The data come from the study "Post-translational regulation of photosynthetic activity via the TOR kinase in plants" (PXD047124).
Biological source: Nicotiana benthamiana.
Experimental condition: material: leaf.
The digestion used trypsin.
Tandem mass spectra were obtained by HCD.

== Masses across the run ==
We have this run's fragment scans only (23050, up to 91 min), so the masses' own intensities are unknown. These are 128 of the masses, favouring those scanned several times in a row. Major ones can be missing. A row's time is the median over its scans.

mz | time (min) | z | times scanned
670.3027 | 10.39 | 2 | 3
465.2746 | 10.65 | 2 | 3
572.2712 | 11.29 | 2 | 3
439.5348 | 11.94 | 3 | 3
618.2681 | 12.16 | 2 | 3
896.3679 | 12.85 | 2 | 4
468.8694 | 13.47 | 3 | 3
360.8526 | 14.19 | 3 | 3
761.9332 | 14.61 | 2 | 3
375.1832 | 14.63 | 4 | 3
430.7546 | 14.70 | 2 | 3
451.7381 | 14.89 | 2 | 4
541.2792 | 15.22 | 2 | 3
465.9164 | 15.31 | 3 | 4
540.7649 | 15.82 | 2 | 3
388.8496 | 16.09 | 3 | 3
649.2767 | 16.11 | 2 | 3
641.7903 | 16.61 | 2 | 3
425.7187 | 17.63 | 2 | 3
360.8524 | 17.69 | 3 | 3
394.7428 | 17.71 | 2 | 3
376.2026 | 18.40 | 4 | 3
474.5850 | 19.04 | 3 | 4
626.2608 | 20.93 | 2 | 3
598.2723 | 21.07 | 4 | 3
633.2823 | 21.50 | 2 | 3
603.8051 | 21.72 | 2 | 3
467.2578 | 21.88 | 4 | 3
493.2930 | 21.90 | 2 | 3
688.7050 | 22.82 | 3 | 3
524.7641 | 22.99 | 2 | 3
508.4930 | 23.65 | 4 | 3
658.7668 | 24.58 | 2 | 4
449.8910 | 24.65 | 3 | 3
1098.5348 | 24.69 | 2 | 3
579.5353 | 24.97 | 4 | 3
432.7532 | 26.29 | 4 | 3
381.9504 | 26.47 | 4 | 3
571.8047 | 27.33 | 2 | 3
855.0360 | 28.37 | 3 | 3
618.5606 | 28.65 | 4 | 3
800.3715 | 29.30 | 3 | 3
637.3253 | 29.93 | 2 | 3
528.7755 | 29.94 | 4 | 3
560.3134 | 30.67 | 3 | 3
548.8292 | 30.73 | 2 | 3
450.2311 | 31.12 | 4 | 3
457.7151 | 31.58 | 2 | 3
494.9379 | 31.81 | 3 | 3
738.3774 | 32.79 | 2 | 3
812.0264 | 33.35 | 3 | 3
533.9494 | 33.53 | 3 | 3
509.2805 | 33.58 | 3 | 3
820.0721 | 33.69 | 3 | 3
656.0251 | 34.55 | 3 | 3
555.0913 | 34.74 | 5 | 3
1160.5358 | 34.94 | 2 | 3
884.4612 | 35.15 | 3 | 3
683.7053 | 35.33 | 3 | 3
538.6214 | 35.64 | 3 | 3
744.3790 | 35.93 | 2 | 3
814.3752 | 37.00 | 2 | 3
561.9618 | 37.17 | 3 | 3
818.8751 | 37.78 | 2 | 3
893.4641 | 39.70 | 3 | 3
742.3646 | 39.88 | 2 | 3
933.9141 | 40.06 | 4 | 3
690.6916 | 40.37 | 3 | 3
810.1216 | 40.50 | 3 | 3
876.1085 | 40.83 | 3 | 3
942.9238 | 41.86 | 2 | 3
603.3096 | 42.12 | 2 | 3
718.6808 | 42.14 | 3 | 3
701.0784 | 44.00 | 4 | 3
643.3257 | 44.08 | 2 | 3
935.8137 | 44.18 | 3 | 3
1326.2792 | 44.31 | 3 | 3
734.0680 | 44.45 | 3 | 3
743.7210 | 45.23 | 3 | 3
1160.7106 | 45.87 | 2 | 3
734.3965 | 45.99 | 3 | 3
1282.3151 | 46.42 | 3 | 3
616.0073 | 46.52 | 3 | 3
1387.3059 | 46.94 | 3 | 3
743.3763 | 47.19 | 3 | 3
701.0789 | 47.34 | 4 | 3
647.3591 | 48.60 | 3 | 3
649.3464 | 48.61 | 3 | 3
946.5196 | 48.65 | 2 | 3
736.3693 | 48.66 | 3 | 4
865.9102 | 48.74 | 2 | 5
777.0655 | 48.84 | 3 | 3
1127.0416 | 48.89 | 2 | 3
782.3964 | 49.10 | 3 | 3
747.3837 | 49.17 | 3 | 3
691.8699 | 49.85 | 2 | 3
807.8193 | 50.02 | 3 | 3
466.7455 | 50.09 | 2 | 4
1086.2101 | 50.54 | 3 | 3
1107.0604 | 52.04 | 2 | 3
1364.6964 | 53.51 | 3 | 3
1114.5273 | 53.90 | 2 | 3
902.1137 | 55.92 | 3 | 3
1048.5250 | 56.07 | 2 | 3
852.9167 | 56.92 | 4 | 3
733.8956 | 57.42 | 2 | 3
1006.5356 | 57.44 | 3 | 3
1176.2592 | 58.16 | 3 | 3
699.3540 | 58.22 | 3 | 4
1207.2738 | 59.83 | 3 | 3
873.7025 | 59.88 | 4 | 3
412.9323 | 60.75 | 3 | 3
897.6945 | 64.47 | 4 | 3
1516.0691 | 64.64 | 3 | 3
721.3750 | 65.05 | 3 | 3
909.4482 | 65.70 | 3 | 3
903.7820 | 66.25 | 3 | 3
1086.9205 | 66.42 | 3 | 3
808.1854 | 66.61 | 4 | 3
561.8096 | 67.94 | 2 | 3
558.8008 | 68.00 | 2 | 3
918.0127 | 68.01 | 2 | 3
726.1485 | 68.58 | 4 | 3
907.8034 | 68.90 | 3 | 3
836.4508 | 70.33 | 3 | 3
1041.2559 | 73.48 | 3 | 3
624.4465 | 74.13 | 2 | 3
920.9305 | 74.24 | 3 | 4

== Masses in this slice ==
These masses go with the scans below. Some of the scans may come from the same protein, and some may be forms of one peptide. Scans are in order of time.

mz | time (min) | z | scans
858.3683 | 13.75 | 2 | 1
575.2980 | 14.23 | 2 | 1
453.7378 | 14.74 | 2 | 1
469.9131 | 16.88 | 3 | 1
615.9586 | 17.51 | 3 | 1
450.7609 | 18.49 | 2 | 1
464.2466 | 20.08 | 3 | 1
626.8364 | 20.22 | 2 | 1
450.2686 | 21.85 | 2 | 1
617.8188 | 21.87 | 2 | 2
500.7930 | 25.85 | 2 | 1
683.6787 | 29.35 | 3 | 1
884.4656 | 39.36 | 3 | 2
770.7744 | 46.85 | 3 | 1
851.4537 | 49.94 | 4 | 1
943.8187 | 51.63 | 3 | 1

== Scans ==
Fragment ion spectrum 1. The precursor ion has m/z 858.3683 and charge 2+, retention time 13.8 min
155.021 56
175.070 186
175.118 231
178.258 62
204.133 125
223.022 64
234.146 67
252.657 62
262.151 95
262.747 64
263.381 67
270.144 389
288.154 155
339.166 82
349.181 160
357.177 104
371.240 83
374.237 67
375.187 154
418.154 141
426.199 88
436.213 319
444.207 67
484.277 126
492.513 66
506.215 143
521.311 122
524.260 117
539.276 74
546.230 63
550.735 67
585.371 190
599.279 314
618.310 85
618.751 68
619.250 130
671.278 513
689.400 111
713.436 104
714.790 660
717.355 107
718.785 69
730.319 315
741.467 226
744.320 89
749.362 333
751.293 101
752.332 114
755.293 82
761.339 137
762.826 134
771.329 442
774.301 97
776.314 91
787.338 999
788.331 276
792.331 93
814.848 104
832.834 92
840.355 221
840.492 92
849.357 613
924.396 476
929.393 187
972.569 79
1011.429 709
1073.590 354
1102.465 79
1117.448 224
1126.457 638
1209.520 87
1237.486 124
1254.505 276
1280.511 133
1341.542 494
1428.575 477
Ranking:
1. SSLSSQDSHGMYSSSR, 0.99
Peak labels: b2 = 175.070; y1 = 175.118; y2 = 262.151; b3-H2O = 270.144; b3 = 288.154; y3 = 349.181; b4-H2O = 357.177; b4 = 375.187; int(SSQD) = 418.154; y4 = 436.213; b5-H2O = 444.207; y9++ = 506.215; y5 = 599.279; y11-H2O++ = 618.751; y11-NH3++ = 619.250; y12++ = 671.278; y13++ = 714.790; b14-H2O++ = 718.785; y6 = 730.319; y14-NH3++ = 762.826; y14++ = 771.329; y7 = 787.338; b8 = 792.331; y15++ = 814.848; parent-H2O++ = 849.357; y8 = 924.396; b9 = 929.393; y9 = 1011.429; b11 = 1117.448; y10 = 1126.457; y11-NH3 = 1237.486; y11 = 1254.505; b12 = 1280.511; y12 = 1341.542; y13 = 1428.575

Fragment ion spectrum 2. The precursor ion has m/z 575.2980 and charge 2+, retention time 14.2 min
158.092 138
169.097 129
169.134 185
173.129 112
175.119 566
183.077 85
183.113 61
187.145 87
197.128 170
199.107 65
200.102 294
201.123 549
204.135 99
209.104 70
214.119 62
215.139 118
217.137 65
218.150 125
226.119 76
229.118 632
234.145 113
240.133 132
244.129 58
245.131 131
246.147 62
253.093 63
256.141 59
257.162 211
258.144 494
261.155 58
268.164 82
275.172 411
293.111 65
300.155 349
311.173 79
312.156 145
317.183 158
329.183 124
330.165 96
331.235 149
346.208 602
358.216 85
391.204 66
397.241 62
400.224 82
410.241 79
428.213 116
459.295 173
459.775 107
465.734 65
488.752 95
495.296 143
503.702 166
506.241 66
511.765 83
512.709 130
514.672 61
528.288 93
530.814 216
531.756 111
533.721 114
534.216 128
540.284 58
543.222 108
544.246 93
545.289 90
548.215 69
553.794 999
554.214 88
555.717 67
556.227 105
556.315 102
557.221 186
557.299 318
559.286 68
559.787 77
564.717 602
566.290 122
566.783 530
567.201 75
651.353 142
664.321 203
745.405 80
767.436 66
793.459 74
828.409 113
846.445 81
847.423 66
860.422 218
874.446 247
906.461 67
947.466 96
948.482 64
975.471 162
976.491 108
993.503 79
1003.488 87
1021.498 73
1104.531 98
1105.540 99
Ranking: no reliable match

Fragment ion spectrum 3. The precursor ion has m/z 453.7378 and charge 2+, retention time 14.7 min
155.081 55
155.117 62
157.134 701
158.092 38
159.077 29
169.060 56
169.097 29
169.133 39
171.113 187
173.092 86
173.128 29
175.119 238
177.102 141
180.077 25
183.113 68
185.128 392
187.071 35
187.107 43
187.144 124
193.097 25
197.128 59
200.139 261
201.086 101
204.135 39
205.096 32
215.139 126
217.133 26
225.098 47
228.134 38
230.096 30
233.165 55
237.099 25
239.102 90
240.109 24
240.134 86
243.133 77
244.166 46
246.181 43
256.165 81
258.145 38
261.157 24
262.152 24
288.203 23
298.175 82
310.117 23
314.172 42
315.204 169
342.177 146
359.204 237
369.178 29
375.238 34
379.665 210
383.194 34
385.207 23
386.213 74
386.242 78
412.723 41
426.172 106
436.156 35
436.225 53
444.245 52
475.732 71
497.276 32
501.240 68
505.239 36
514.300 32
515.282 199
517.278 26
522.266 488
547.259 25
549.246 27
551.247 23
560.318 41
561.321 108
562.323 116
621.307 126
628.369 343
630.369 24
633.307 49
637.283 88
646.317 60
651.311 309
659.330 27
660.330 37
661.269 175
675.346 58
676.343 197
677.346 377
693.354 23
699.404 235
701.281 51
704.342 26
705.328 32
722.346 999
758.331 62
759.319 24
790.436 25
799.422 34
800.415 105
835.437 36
Ranking:
1. ALAEYPSR, 0.99
Peak labels: a2 = 157.134; y1-NH3 = 158.092; y1 = 175.119; b2 = 185.128; b3 = 256.165; y2 = 262.152; int(LAE) = 314.172; y3-NH3 = 342.177; y3 = 359.204; b4 = 385.207; y4-NH3 = 505.239; y4 = 522.266; y5 = 651.311; y6-H2O = 704.342; y6 = 722.346; y7 = 835.437

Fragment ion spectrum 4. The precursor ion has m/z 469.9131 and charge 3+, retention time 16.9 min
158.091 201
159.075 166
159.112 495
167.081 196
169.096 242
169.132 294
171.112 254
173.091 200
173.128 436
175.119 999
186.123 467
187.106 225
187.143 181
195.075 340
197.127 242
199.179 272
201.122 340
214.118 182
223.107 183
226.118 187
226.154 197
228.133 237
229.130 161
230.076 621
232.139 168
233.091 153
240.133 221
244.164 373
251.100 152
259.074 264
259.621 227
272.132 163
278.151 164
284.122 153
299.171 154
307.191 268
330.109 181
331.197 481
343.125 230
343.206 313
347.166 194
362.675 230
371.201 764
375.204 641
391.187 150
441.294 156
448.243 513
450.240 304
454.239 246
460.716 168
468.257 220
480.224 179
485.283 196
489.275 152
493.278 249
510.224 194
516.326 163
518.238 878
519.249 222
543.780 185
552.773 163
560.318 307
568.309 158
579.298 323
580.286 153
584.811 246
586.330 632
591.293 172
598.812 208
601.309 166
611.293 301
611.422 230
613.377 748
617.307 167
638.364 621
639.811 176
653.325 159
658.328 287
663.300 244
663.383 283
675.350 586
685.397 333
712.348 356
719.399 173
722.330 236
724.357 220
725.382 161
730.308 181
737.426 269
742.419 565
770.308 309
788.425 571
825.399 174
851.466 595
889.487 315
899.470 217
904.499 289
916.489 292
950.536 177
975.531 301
Ranking:
1. RDVM(ox)FGVDRPAK as its M+1 isotope, 0.98
Peak labels: y2-NH3 = 201.122; b4++ = 259.621; b2 = 272.132; y6++ = 343.206; b3 = 371.201; parent-CH4SO+++ = 448.243; b4-CH4SO = 454.239; b4 = 518.238; y10++ = 568.309; y5 = 586.330; b5-CH4SO = 601.309; y11-NH3++ = 617.307; b6-CH4SO = 658.328; y6 = 685.397; b6 = 722.330; y7-NH3 = 725.382; y7 = 742.419; y8 = 889.487

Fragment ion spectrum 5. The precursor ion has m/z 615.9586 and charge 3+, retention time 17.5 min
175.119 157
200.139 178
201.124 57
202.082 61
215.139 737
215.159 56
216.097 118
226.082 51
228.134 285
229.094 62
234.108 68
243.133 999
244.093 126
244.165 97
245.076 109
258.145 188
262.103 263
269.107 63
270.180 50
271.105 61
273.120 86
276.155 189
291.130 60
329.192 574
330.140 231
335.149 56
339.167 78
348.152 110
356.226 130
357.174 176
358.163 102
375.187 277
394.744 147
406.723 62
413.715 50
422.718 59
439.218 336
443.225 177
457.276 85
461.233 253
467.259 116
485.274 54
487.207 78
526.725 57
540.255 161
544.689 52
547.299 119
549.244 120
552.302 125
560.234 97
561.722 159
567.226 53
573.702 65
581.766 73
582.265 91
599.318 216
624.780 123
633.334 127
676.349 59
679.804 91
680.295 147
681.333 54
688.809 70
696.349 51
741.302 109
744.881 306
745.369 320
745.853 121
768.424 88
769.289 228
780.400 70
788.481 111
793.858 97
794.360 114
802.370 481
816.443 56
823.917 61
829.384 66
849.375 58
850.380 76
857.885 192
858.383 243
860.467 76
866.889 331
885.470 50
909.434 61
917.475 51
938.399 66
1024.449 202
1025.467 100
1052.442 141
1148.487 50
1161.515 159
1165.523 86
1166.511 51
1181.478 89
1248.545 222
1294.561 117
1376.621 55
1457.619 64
Ranking:
1. IENLQSHDNNEIYEK, 0.99
Peak labels: int(NL-CO) = 200.139; a2 = 215.139; int(QS) = 216.097; int(EN-H2O) = 226.082; int(NL) = 228.134; int(NN) = 229.094; b2 = 243.133; int(EN) = 244.093; y2-H2O = 258.145; y2 = 276.155; b3-H2O = 339.167; b3 = 357.174; y3 = 439.218; int(NLQS) = 443.225; y4 = 552.302; y10++ = 624.780; y11-H2O++ = 679.804; y11-NH3++ = 680.295; y11++ = 688.809; y13-NH3++ = 793.858; y13-NH3++ isotope = 794.360; y13++ = 802.370; b14++ = 850.380; y14-H2O++ = 857.885; y14-NH3++ = 858.383; y14++ = 866.889; y7 = 909.434; y8 = 1024.449; b10-NH3 = 1148.487; y9 = 1161.515; b10 = 1165.523; y10 = 1248.545; b11 = 1294.561

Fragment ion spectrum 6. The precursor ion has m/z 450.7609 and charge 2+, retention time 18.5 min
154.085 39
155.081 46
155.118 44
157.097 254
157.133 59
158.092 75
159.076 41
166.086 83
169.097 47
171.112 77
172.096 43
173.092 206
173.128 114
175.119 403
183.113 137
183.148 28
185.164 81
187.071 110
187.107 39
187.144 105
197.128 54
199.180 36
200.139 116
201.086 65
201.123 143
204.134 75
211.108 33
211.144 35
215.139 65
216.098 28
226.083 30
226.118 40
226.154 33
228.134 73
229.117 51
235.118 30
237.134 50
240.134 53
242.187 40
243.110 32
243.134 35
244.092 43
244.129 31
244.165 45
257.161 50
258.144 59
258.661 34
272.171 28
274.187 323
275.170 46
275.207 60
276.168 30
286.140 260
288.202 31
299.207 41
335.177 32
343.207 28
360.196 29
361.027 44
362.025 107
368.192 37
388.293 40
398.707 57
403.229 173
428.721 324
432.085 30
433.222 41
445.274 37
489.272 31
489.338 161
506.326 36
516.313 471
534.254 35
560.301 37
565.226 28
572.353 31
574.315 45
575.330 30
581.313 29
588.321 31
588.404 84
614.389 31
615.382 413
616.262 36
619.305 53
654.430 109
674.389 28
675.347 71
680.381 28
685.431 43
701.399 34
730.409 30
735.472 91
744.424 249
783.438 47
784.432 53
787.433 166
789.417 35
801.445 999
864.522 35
Ranking:
1. VGEVIEVR, 0.99
Peak labels: b2 = 157.097; y1-NH3 = 158.092; int(GE-CO) = 159.076; y1 = 175.119; int(GE) = 187.071; int(EV-CO) = 201.123; int(EV-H2O) = 211.108; int(IE-CO) = 215.139; int(EV) = 229.117; int(IE) = 243.134; y2-NH3 = 257.161; a3 = 258.144; y4++ = 258.661; y2 = 274.187; b3 = 286.140; y3 = 403.229; y4 = 516.313; y5 = 615.382; y6 = 744.424; y7-H2O = 783.438; y7 = 801.445
Further peaks fit a co-eluting peptide: TAAENEFVTLKK/3 at m/z 450.91, with b2 = 173.092; b3 = 244.129; y2 = 275.207; y3 = 388.293; y4 = 489.338; y5 = 588.404; y6 = 735.472; y7 = 864.522

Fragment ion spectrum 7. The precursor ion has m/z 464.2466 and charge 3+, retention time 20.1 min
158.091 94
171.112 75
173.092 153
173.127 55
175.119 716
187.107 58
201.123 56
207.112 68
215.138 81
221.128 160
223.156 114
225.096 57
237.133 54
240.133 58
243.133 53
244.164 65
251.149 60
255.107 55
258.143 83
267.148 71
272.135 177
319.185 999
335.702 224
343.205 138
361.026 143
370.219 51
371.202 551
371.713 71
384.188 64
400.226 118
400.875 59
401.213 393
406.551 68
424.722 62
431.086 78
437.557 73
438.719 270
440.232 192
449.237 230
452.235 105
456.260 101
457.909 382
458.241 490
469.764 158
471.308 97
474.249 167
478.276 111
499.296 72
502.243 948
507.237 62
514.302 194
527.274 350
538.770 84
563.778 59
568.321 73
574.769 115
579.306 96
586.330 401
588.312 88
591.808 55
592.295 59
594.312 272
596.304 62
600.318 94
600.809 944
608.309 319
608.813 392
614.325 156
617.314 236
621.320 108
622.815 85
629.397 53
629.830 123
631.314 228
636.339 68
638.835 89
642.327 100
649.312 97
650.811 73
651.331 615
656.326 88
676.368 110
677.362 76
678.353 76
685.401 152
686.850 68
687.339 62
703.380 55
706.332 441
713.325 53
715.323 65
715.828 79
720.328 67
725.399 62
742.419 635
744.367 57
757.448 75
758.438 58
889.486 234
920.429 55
Ranking:
1. RDVMFGVDRPAK, 0.99
Peak labels: y2-NH3 = 201.123; b2-NH3 = 255.107; b2 = 272.135; y6++ = 343.205; b3 = 371.202; y7++ = 371.713; parent-H2O+++ = 458.241; y4 = 471.308; a4 = 474.249; b4 = 502.243; b9++ = 538.770; y5-H2O = 568.321; y5 = 586.330; y11-H2O++ = 608.813; a5 = 621.320; b11++ = 622.815; b5 = 649.312; y6 = 685.401; b6 = 706.332; y7-NH3 = 725.399; y7 = 742.419; y8 = 889.486; b8 = 920.429

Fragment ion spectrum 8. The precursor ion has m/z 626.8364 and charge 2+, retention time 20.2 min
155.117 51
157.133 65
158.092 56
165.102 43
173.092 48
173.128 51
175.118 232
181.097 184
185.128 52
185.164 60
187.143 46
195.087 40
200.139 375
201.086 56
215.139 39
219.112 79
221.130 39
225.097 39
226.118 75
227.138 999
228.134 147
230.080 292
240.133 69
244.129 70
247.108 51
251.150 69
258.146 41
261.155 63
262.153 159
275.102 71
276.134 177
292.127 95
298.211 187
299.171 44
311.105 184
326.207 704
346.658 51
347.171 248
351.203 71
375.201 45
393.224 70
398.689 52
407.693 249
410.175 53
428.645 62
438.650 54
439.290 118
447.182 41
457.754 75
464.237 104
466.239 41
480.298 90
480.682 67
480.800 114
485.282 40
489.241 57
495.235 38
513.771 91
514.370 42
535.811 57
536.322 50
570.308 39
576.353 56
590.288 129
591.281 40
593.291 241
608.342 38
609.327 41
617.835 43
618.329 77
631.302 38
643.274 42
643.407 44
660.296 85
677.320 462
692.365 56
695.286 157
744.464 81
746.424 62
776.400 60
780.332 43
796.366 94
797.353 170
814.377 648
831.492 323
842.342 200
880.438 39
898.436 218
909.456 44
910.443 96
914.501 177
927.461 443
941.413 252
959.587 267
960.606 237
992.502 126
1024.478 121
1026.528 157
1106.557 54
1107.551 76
Ranking:
1. (ac)-ALVLHSTNNNK, 0.99
Peak labels: int(HS) = 225.097; b2 = 227.138; y2-NH3 = 244.129; int(LH) = 251.150; y2 = 261.155; a3 = 298.211; b3 = 326.207; y3 = 375.201; y7-H2O++ = 398.689; y7++ = 407.693; b4 = 439.290; y8++ = 464.237; y4 = 489.241; y9++ = 513.771; y10++ = 570.308; b5 = 576.353; y5 = 590.288; parent-H2O++ = 617.835; parent-NH3++ = 618.329; y6-NH3 = 660.296; y6 = 677.320; b7-H2O = 746.424; y7-H2O = 796.366; y7-NH3 = 797.353; y7 = 814.377; y8-H2O = 909.456; y8-NH3 = 910.443; y8 = 927.461; b9 = 992.502; y9 = 1026.528; b10 = 1106.557

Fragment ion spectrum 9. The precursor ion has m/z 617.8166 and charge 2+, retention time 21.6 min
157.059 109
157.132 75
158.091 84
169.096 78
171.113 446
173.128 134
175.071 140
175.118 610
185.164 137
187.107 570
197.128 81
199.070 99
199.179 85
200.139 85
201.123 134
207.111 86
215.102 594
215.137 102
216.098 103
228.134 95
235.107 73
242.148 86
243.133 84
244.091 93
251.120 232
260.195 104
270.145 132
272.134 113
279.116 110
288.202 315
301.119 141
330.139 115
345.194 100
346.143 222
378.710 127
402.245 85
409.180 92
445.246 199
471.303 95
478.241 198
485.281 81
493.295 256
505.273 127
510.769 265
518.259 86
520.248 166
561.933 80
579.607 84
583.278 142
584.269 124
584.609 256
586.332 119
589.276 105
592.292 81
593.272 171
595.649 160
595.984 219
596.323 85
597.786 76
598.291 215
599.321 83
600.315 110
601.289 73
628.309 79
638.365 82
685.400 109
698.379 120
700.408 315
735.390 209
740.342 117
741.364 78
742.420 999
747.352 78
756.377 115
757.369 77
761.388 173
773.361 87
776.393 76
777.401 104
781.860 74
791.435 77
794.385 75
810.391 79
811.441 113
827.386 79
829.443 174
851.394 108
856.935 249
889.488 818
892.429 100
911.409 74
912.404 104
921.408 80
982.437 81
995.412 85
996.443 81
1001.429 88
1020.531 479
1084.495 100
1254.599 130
Relative to scan 7, the neutral mass is about 156.10 Da lighter. Recurring here: that scan's y4, y5, y6, y7 and y8. Shifted by that mass: that scan's b3 to 215.102 (b2 here), b4 to 346.143 (b3 here).
Ranking:
1. DVMFGVDRPAK, 0.99
Peak labels: a2 = 187.107; y2-H2O = 200.139; y2-NH3 = 201.123; b2 = 215.102; b3 = 346.143; y8++ = 445.246; y4 = 471.303; y9++ = 510.769; y5 = 586.332; y6 = 685.400; y7 = 742.420; y8 = 889.488; y9 = 1020.531

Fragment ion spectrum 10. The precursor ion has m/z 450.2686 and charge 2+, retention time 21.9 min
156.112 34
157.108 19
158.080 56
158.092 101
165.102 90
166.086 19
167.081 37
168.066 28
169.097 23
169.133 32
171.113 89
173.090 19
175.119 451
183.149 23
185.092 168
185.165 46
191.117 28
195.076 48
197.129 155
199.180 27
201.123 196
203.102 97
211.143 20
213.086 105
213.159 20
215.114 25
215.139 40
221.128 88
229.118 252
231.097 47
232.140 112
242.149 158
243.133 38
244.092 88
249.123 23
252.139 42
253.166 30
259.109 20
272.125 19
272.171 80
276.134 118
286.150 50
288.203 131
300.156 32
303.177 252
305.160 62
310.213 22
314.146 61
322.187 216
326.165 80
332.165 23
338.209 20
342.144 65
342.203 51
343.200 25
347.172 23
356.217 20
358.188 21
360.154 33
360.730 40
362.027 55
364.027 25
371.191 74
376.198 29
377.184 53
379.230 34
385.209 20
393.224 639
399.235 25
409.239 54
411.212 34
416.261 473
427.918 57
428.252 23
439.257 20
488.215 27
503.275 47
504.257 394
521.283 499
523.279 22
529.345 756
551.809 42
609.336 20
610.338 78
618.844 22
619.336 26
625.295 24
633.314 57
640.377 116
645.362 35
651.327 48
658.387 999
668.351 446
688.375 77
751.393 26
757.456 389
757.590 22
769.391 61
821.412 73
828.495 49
Ranking:
1. AAVELLAGR, 0.99
Peak labels: y1-H2O = 157.108; y1-NH3 = 158.092; y1 = 175.119; y2-NH3 = 215.114; y2 = 232.140; b3 = 242.149; y3-NH3 = 286.150; int(AVE) = 300.156; y3 = 303.177; int(ELL-H2O) = 338.209; int(VEL) = 342.203; a4 = 343.200; int(ELL) = 356.217; b4 = 371.191; y7++ = 379.230; y4-NH3 = 399.235; y4 = 416.261; y5 = 529.345; y6-H2O = 640.377; y6 = 658.387; y7 = 757.456; y8 = 828.495

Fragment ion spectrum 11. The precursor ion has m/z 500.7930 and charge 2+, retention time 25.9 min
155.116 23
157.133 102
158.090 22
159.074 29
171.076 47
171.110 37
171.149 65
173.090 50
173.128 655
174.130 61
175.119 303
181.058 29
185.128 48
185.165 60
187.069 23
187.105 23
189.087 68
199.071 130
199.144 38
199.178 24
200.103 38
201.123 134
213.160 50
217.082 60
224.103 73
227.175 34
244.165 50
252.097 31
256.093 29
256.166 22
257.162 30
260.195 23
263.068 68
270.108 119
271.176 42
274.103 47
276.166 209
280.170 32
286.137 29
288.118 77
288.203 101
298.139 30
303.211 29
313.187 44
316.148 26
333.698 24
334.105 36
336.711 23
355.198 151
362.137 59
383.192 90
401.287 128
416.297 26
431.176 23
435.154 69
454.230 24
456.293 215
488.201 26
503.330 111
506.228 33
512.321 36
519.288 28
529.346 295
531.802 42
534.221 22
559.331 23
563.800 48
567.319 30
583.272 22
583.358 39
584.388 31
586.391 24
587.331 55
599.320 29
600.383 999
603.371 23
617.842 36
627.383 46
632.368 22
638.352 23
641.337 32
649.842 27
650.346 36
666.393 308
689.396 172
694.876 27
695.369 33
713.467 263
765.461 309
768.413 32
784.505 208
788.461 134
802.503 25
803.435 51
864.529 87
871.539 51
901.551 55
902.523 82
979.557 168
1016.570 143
Ranking:
1. ESAIAQIIR, 0.99
Peak labels: y1-NH3 = 158.090; y1 = 175.119; a2 = 189.087; b2-H2O = 199.071; b2 = 217.082; int(AIA) = 256.166; b3-H2O = 270.108; y2-NH3 = 271.176; b3 = 288.118; y2 = 288.203; int(IAQ) = 313.187; b4-H2O = 383.192; y3 = 401.287; b5-H2O = 454.230; y4-NH3 = 512.321; y4 = 529.346; b6-NH3 = 583.272; y5-NH3 = 583.358; y5 = 600.383; b7-H2O = 695.369; y6 = 713.467; y7 = 784.505; y8 = 871.539
Further peaks fit a co-eluting peptide: TVTAM(ox)DVVYSLKR/3 at m/z 500.27, with b2 = 201.123; y3 = 416.297; y4 = 503.330; y5 = 666.393; y6 = 765.461; y7 = 864.529; y8 = 979.557

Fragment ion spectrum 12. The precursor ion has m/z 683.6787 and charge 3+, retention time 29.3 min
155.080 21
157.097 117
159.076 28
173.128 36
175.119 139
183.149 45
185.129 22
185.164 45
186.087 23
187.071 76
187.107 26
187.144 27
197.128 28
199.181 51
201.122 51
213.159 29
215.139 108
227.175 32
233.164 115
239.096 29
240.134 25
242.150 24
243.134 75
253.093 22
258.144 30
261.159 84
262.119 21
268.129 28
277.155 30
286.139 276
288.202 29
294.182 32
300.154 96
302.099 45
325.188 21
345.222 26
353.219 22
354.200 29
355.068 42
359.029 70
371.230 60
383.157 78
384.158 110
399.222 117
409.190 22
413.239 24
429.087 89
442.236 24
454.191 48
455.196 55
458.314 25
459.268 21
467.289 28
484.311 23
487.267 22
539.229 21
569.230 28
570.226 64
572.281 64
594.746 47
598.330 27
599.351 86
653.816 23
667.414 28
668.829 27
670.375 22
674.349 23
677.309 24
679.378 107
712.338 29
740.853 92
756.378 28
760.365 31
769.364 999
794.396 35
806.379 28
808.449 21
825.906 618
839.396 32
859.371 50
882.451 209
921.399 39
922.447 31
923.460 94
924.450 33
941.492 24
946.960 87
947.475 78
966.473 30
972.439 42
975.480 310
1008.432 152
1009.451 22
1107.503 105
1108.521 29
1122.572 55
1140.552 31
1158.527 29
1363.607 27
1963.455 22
Ranking:
1. VGELIGGSQREEDYEVLR, 0.99
Peak labels: b2 = 157.097; int(GE-CO) = 159.076; y1 = 175.119; int(VL-CO) = 185.164; int(GE) = 187.071; int(LI-CO) = 199.181; int(VL) = 213.159; int(EL-CO) = 215.139; int(LI) = 227.175; int(EL) = 243.134; a3 = 258.144; b3-H2O = 268.129; b3 = 286.139; y2 = 288.202; int(GEL) = 300.154; a4 = 371.230; b4 = 399.222; int(GELI) = 413.239; y10++ = 668.829; b13-NH3++ = 677.309; y5 = 679.378; y11++ = 712.338; y12++ = 740.853; y13-H2O++ = 760.365; y13++ = 769.364; y6 = 794.396; y14++ = 825.906; y15++ = 882.451; y7 = 923.460; y16++ = 946.960; y17-H2O++ = 966.473; y17++ = 975.480

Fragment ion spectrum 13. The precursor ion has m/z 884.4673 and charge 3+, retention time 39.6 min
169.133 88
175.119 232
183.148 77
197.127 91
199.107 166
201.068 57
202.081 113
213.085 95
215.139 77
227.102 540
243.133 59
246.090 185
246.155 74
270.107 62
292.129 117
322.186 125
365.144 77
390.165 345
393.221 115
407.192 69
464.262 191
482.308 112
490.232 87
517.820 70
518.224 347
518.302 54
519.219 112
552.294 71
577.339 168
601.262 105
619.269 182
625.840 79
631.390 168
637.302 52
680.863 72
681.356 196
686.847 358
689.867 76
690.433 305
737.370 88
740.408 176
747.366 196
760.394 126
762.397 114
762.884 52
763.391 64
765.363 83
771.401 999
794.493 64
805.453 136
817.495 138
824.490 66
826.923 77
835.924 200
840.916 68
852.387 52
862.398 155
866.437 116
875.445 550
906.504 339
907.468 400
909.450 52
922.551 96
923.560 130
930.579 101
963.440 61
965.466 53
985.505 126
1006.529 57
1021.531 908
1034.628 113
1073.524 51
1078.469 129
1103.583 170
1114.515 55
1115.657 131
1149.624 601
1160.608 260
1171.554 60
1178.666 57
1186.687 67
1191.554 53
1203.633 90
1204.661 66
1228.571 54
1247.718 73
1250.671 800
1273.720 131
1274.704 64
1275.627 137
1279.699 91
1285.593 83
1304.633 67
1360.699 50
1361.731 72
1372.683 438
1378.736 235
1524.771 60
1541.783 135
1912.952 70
Ranking:
1. MNPIGKVPVLETPDGPVFESNAIAR, 0.99
Peak labels: y1 = 175.119; b2 = 246.090; y2 = 246.155; y10++ = 552.294; y13++ = 686.847; y14++ = 737.370; b7 = 740.408; y7 = 760.394; y8 = 907.468; y9 = 1006.529; y10 = 1103.583; y11 = 1160.608; b11 = 1178.666; b23++ = 1203.633; y12 = 1275.627; b12 = 1279.699; y13 = 1372.683

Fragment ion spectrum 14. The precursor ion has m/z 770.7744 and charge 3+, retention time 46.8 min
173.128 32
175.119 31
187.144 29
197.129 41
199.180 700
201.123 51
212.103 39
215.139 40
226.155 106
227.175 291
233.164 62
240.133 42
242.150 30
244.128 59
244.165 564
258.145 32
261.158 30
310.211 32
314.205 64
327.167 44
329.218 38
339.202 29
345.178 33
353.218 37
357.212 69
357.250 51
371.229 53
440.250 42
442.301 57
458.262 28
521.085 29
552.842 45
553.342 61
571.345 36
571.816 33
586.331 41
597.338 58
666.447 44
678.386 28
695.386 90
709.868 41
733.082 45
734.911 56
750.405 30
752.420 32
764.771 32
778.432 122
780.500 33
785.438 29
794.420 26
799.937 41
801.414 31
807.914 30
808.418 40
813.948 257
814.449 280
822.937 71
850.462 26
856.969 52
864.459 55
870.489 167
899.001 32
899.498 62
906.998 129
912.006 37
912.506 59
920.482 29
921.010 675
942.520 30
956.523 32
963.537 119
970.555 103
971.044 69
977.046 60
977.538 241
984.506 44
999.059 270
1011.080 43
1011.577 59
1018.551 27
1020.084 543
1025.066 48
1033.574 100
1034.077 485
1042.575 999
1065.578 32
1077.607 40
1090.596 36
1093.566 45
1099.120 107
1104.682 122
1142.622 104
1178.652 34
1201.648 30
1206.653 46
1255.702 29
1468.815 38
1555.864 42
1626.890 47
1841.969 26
Ranking:
1. LLSIERSPPIDEVIKAGVVPR and a sodium ion in place of a proton (+21.982 Da), position not fixed by the fragments, 0.90
Peak labels: int(LS-CO) = 173.128; y1 = 175.119; int(VP) = 197.129; a2 = 199.180; int(LS) = 201.123; b2 = 227.175; b3 = 314.205; int(GVVP) = 353.218; b8-NH3++ = 440.250; y19+++ = 695.386; y20+++ = 733.082; parent-H2O+++ = 764.771; y15++ = 799.937; b15++ = 856.969; b17-H2O++ = 912.006; b17-NH3++ = 912.506; b17++ = 921.010; y17++ = 942.520; b18++ = 970.555; y18++ = 999.059; b19-H2O++ = 1011.080; b19-NH3++ = 1011.577; b19++ = 1020.084; y19-H2O++ = 1033.574; y19++ = 1042.575; y20-NH3++ = 1090.596; y20++ = 1099.120

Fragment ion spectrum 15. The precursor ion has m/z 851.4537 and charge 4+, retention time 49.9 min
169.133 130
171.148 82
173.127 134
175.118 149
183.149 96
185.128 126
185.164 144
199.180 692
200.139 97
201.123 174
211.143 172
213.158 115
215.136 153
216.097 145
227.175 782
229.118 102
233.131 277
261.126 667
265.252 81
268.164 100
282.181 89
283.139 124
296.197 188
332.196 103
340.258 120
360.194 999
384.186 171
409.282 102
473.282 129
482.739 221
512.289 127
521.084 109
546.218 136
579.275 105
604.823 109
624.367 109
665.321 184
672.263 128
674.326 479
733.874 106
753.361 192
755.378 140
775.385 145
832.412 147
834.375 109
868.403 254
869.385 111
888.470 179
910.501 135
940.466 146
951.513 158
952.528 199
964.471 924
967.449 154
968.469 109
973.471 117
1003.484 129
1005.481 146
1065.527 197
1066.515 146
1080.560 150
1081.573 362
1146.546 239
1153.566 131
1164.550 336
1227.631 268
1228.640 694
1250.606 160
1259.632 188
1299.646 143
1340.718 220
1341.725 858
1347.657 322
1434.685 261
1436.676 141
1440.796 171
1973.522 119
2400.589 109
Ranking:
1. ILIPAASALSLAQQDYTVISPGQTPLSEYEAR, 0.90
Peak labels: y1 = 175.118; a2 = 199.180; b2 = 227.175; y4-NH3++ = 261.126; int(IPA) = 282.181; int(PGQ) = 283.139; b3 = 340.258; int(PGQT) = 384.186; y8++ = 482.739; y12-H2O++ = 665.321; y12++ = 674.326; y8 = 964.471; y9 = 1065.527; y11 = 1250.606; y12 = 1347.657; y13 = 1434.685

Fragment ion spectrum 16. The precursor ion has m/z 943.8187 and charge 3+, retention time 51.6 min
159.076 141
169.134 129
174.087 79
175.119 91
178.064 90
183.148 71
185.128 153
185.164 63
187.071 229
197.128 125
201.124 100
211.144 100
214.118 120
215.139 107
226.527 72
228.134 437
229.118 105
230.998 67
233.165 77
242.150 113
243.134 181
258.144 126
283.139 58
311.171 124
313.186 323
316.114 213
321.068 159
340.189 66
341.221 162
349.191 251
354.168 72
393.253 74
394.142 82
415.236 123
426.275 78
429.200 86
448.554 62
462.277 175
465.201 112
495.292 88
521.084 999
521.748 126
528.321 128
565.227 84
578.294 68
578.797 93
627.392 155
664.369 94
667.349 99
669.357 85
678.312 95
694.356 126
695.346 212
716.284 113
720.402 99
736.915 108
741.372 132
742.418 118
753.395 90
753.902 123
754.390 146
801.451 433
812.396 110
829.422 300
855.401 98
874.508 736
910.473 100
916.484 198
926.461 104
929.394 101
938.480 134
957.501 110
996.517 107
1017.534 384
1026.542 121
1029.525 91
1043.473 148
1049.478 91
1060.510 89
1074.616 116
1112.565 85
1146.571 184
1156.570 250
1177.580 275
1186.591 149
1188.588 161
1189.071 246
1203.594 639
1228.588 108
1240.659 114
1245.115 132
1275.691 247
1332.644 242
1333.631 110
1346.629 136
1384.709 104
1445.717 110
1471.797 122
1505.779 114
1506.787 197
Ranking:
1. ALQISMNAPVMVELEGETDPLEIAMK, 0.90
Peak labels: b2 = 185.128; int(NAP) = 283.139; b3 = 313.186; int(EGE) = 316.114; int(PLE) = 340.189; y3 = 349.191; b4 = 426.275; int(ELEG) = 429.200; y4 = 462.277; b5-H2O = 495.292; b7-NH3 = 741.372; y7 = 801.451; b8-NH3 = 812.396; b8 = 829.422; y8 = 916.484; b9 = 926.461; y9 = 1017.534; y10 = 1146.571; b11 = 1156.570; y11 = 1203.594; y12 = 1332.644; b13 = 1384.709; y13 = 1445.717

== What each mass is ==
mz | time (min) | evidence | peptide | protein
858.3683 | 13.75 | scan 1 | SSLSSQDSHGMYSSSR | Heterogeneous nuclear ribonucleoprotein R-like isoform X1 (A0A1U7X9H0)
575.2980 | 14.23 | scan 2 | unknown | -
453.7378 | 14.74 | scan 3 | ALAEYPSR | Heterogeneous nuclear ribonucleoprotein R-like isoform X1 (A0A1U7X9H0)
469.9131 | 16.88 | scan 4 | RDVM(ox)FGVDRPAK as its M+1 isotope | Heterogeneous nuclear ribonucleoprotein R-like isoform X1 (A0A1U7X9H0)
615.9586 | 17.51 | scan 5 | IENLQSHDNNEIYEK | Importin subunit alpha (A1YUL9)
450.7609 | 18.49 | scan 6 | VGEVIEVR | Heterogeneous nuclear ribonucleoprotein R-like isoform X1 (A0A1U7X9H0)
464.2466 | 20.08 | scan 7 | RDVMFGVDRPAK | Heterogeneous nuclear ribonucleoprotein R-like isoform X1 (A0A1U7X9H0)
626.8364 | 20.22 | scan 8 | (ac)-ALVLHSTNNNK | LOW QUALITY PROTEIN: elongation factor 1-gamma 2-like (A0A1S3XNA5)
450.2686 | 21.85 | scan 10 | AAVELLAGR | Uncharacterized protein LOC104211372 (A0A1U7V165)
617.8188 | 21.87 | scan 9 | DVMFGVDRPAK | Heterogeneous nuclear ribonucleoprotein R-like isoform X1 (A0A1U7X9H0)
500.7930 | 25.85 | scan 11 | ESAIAQIIR | Uncharacterized protein LOC104211372 (A0A1U7V165)
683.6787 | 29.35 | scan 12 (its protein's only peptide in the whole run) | VGELIGGSQREEDYEVLR | asparagine--tRNA ligase (A0A1U7VGB4) (rests on one peptide)
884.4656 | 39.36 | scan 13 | MNPIGKVPVLETPDGPVFESNAIAR | LOW QUALITY PROTEIN: elongation factor 1-gamma 2-like (A0A1S3XNA5)
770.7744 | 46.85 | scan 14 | LLSIERSPPIDEVIKAGVVPR and a sodium ion in place of a proton (+21.982 Da), position not fixed by the fragments | a variant or close relative of Importin subunit alpha (A1YUL9)
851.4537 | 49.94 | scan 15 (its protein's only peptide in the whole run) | ILIPAASALSLAQQDYTVISPGQTPLSEYEAR | 4a-hydroxytetrahydrobiopterin dehydratase (A0A2Z4WTD4) (rests on one peptide)
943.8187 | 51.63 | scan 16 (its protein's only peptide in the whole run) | ALQISMNAPVMVELEGETDPLEIAMK | DNA-directed RNA polymerases II and V subunit 6B-like (A0A1U7V586) (rests on one peptide)

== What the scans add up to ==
- Scans 1, 3, 4, 6, 7 and 9: 5 peptides of Heterogeneous nuclear ribonucleoprotein R-like isoform X1 (LOC104231744, A0A1U7X9H0, Nicotiana sylvestris). These scans cover residues 231-238, 355-366, 583-590 and 714-729 of its 788 residues.
- Scans 5 and 14: 2 peptides of Importin subunit alpha (A1YUL9, Nicotiana benthamiana) or of its close relatives.
- Scans 8 and 13: 2 peptides of LOW QUALITY PROTEIN: elongation factor 1-gamma 2-like (LOC107766924, A0A1S3XNA5, Nicotiana tabacum). These scans cover residues 2-12 and 48-72 of its 417 residues.
- Scans 10 and 11: 2 peptides of Uncharacterized protein LOC104211372 (LOC104211372, A0A1U7V165, Nicotiana sylvestris). These scans cover residues 255-272 of its 366 residues.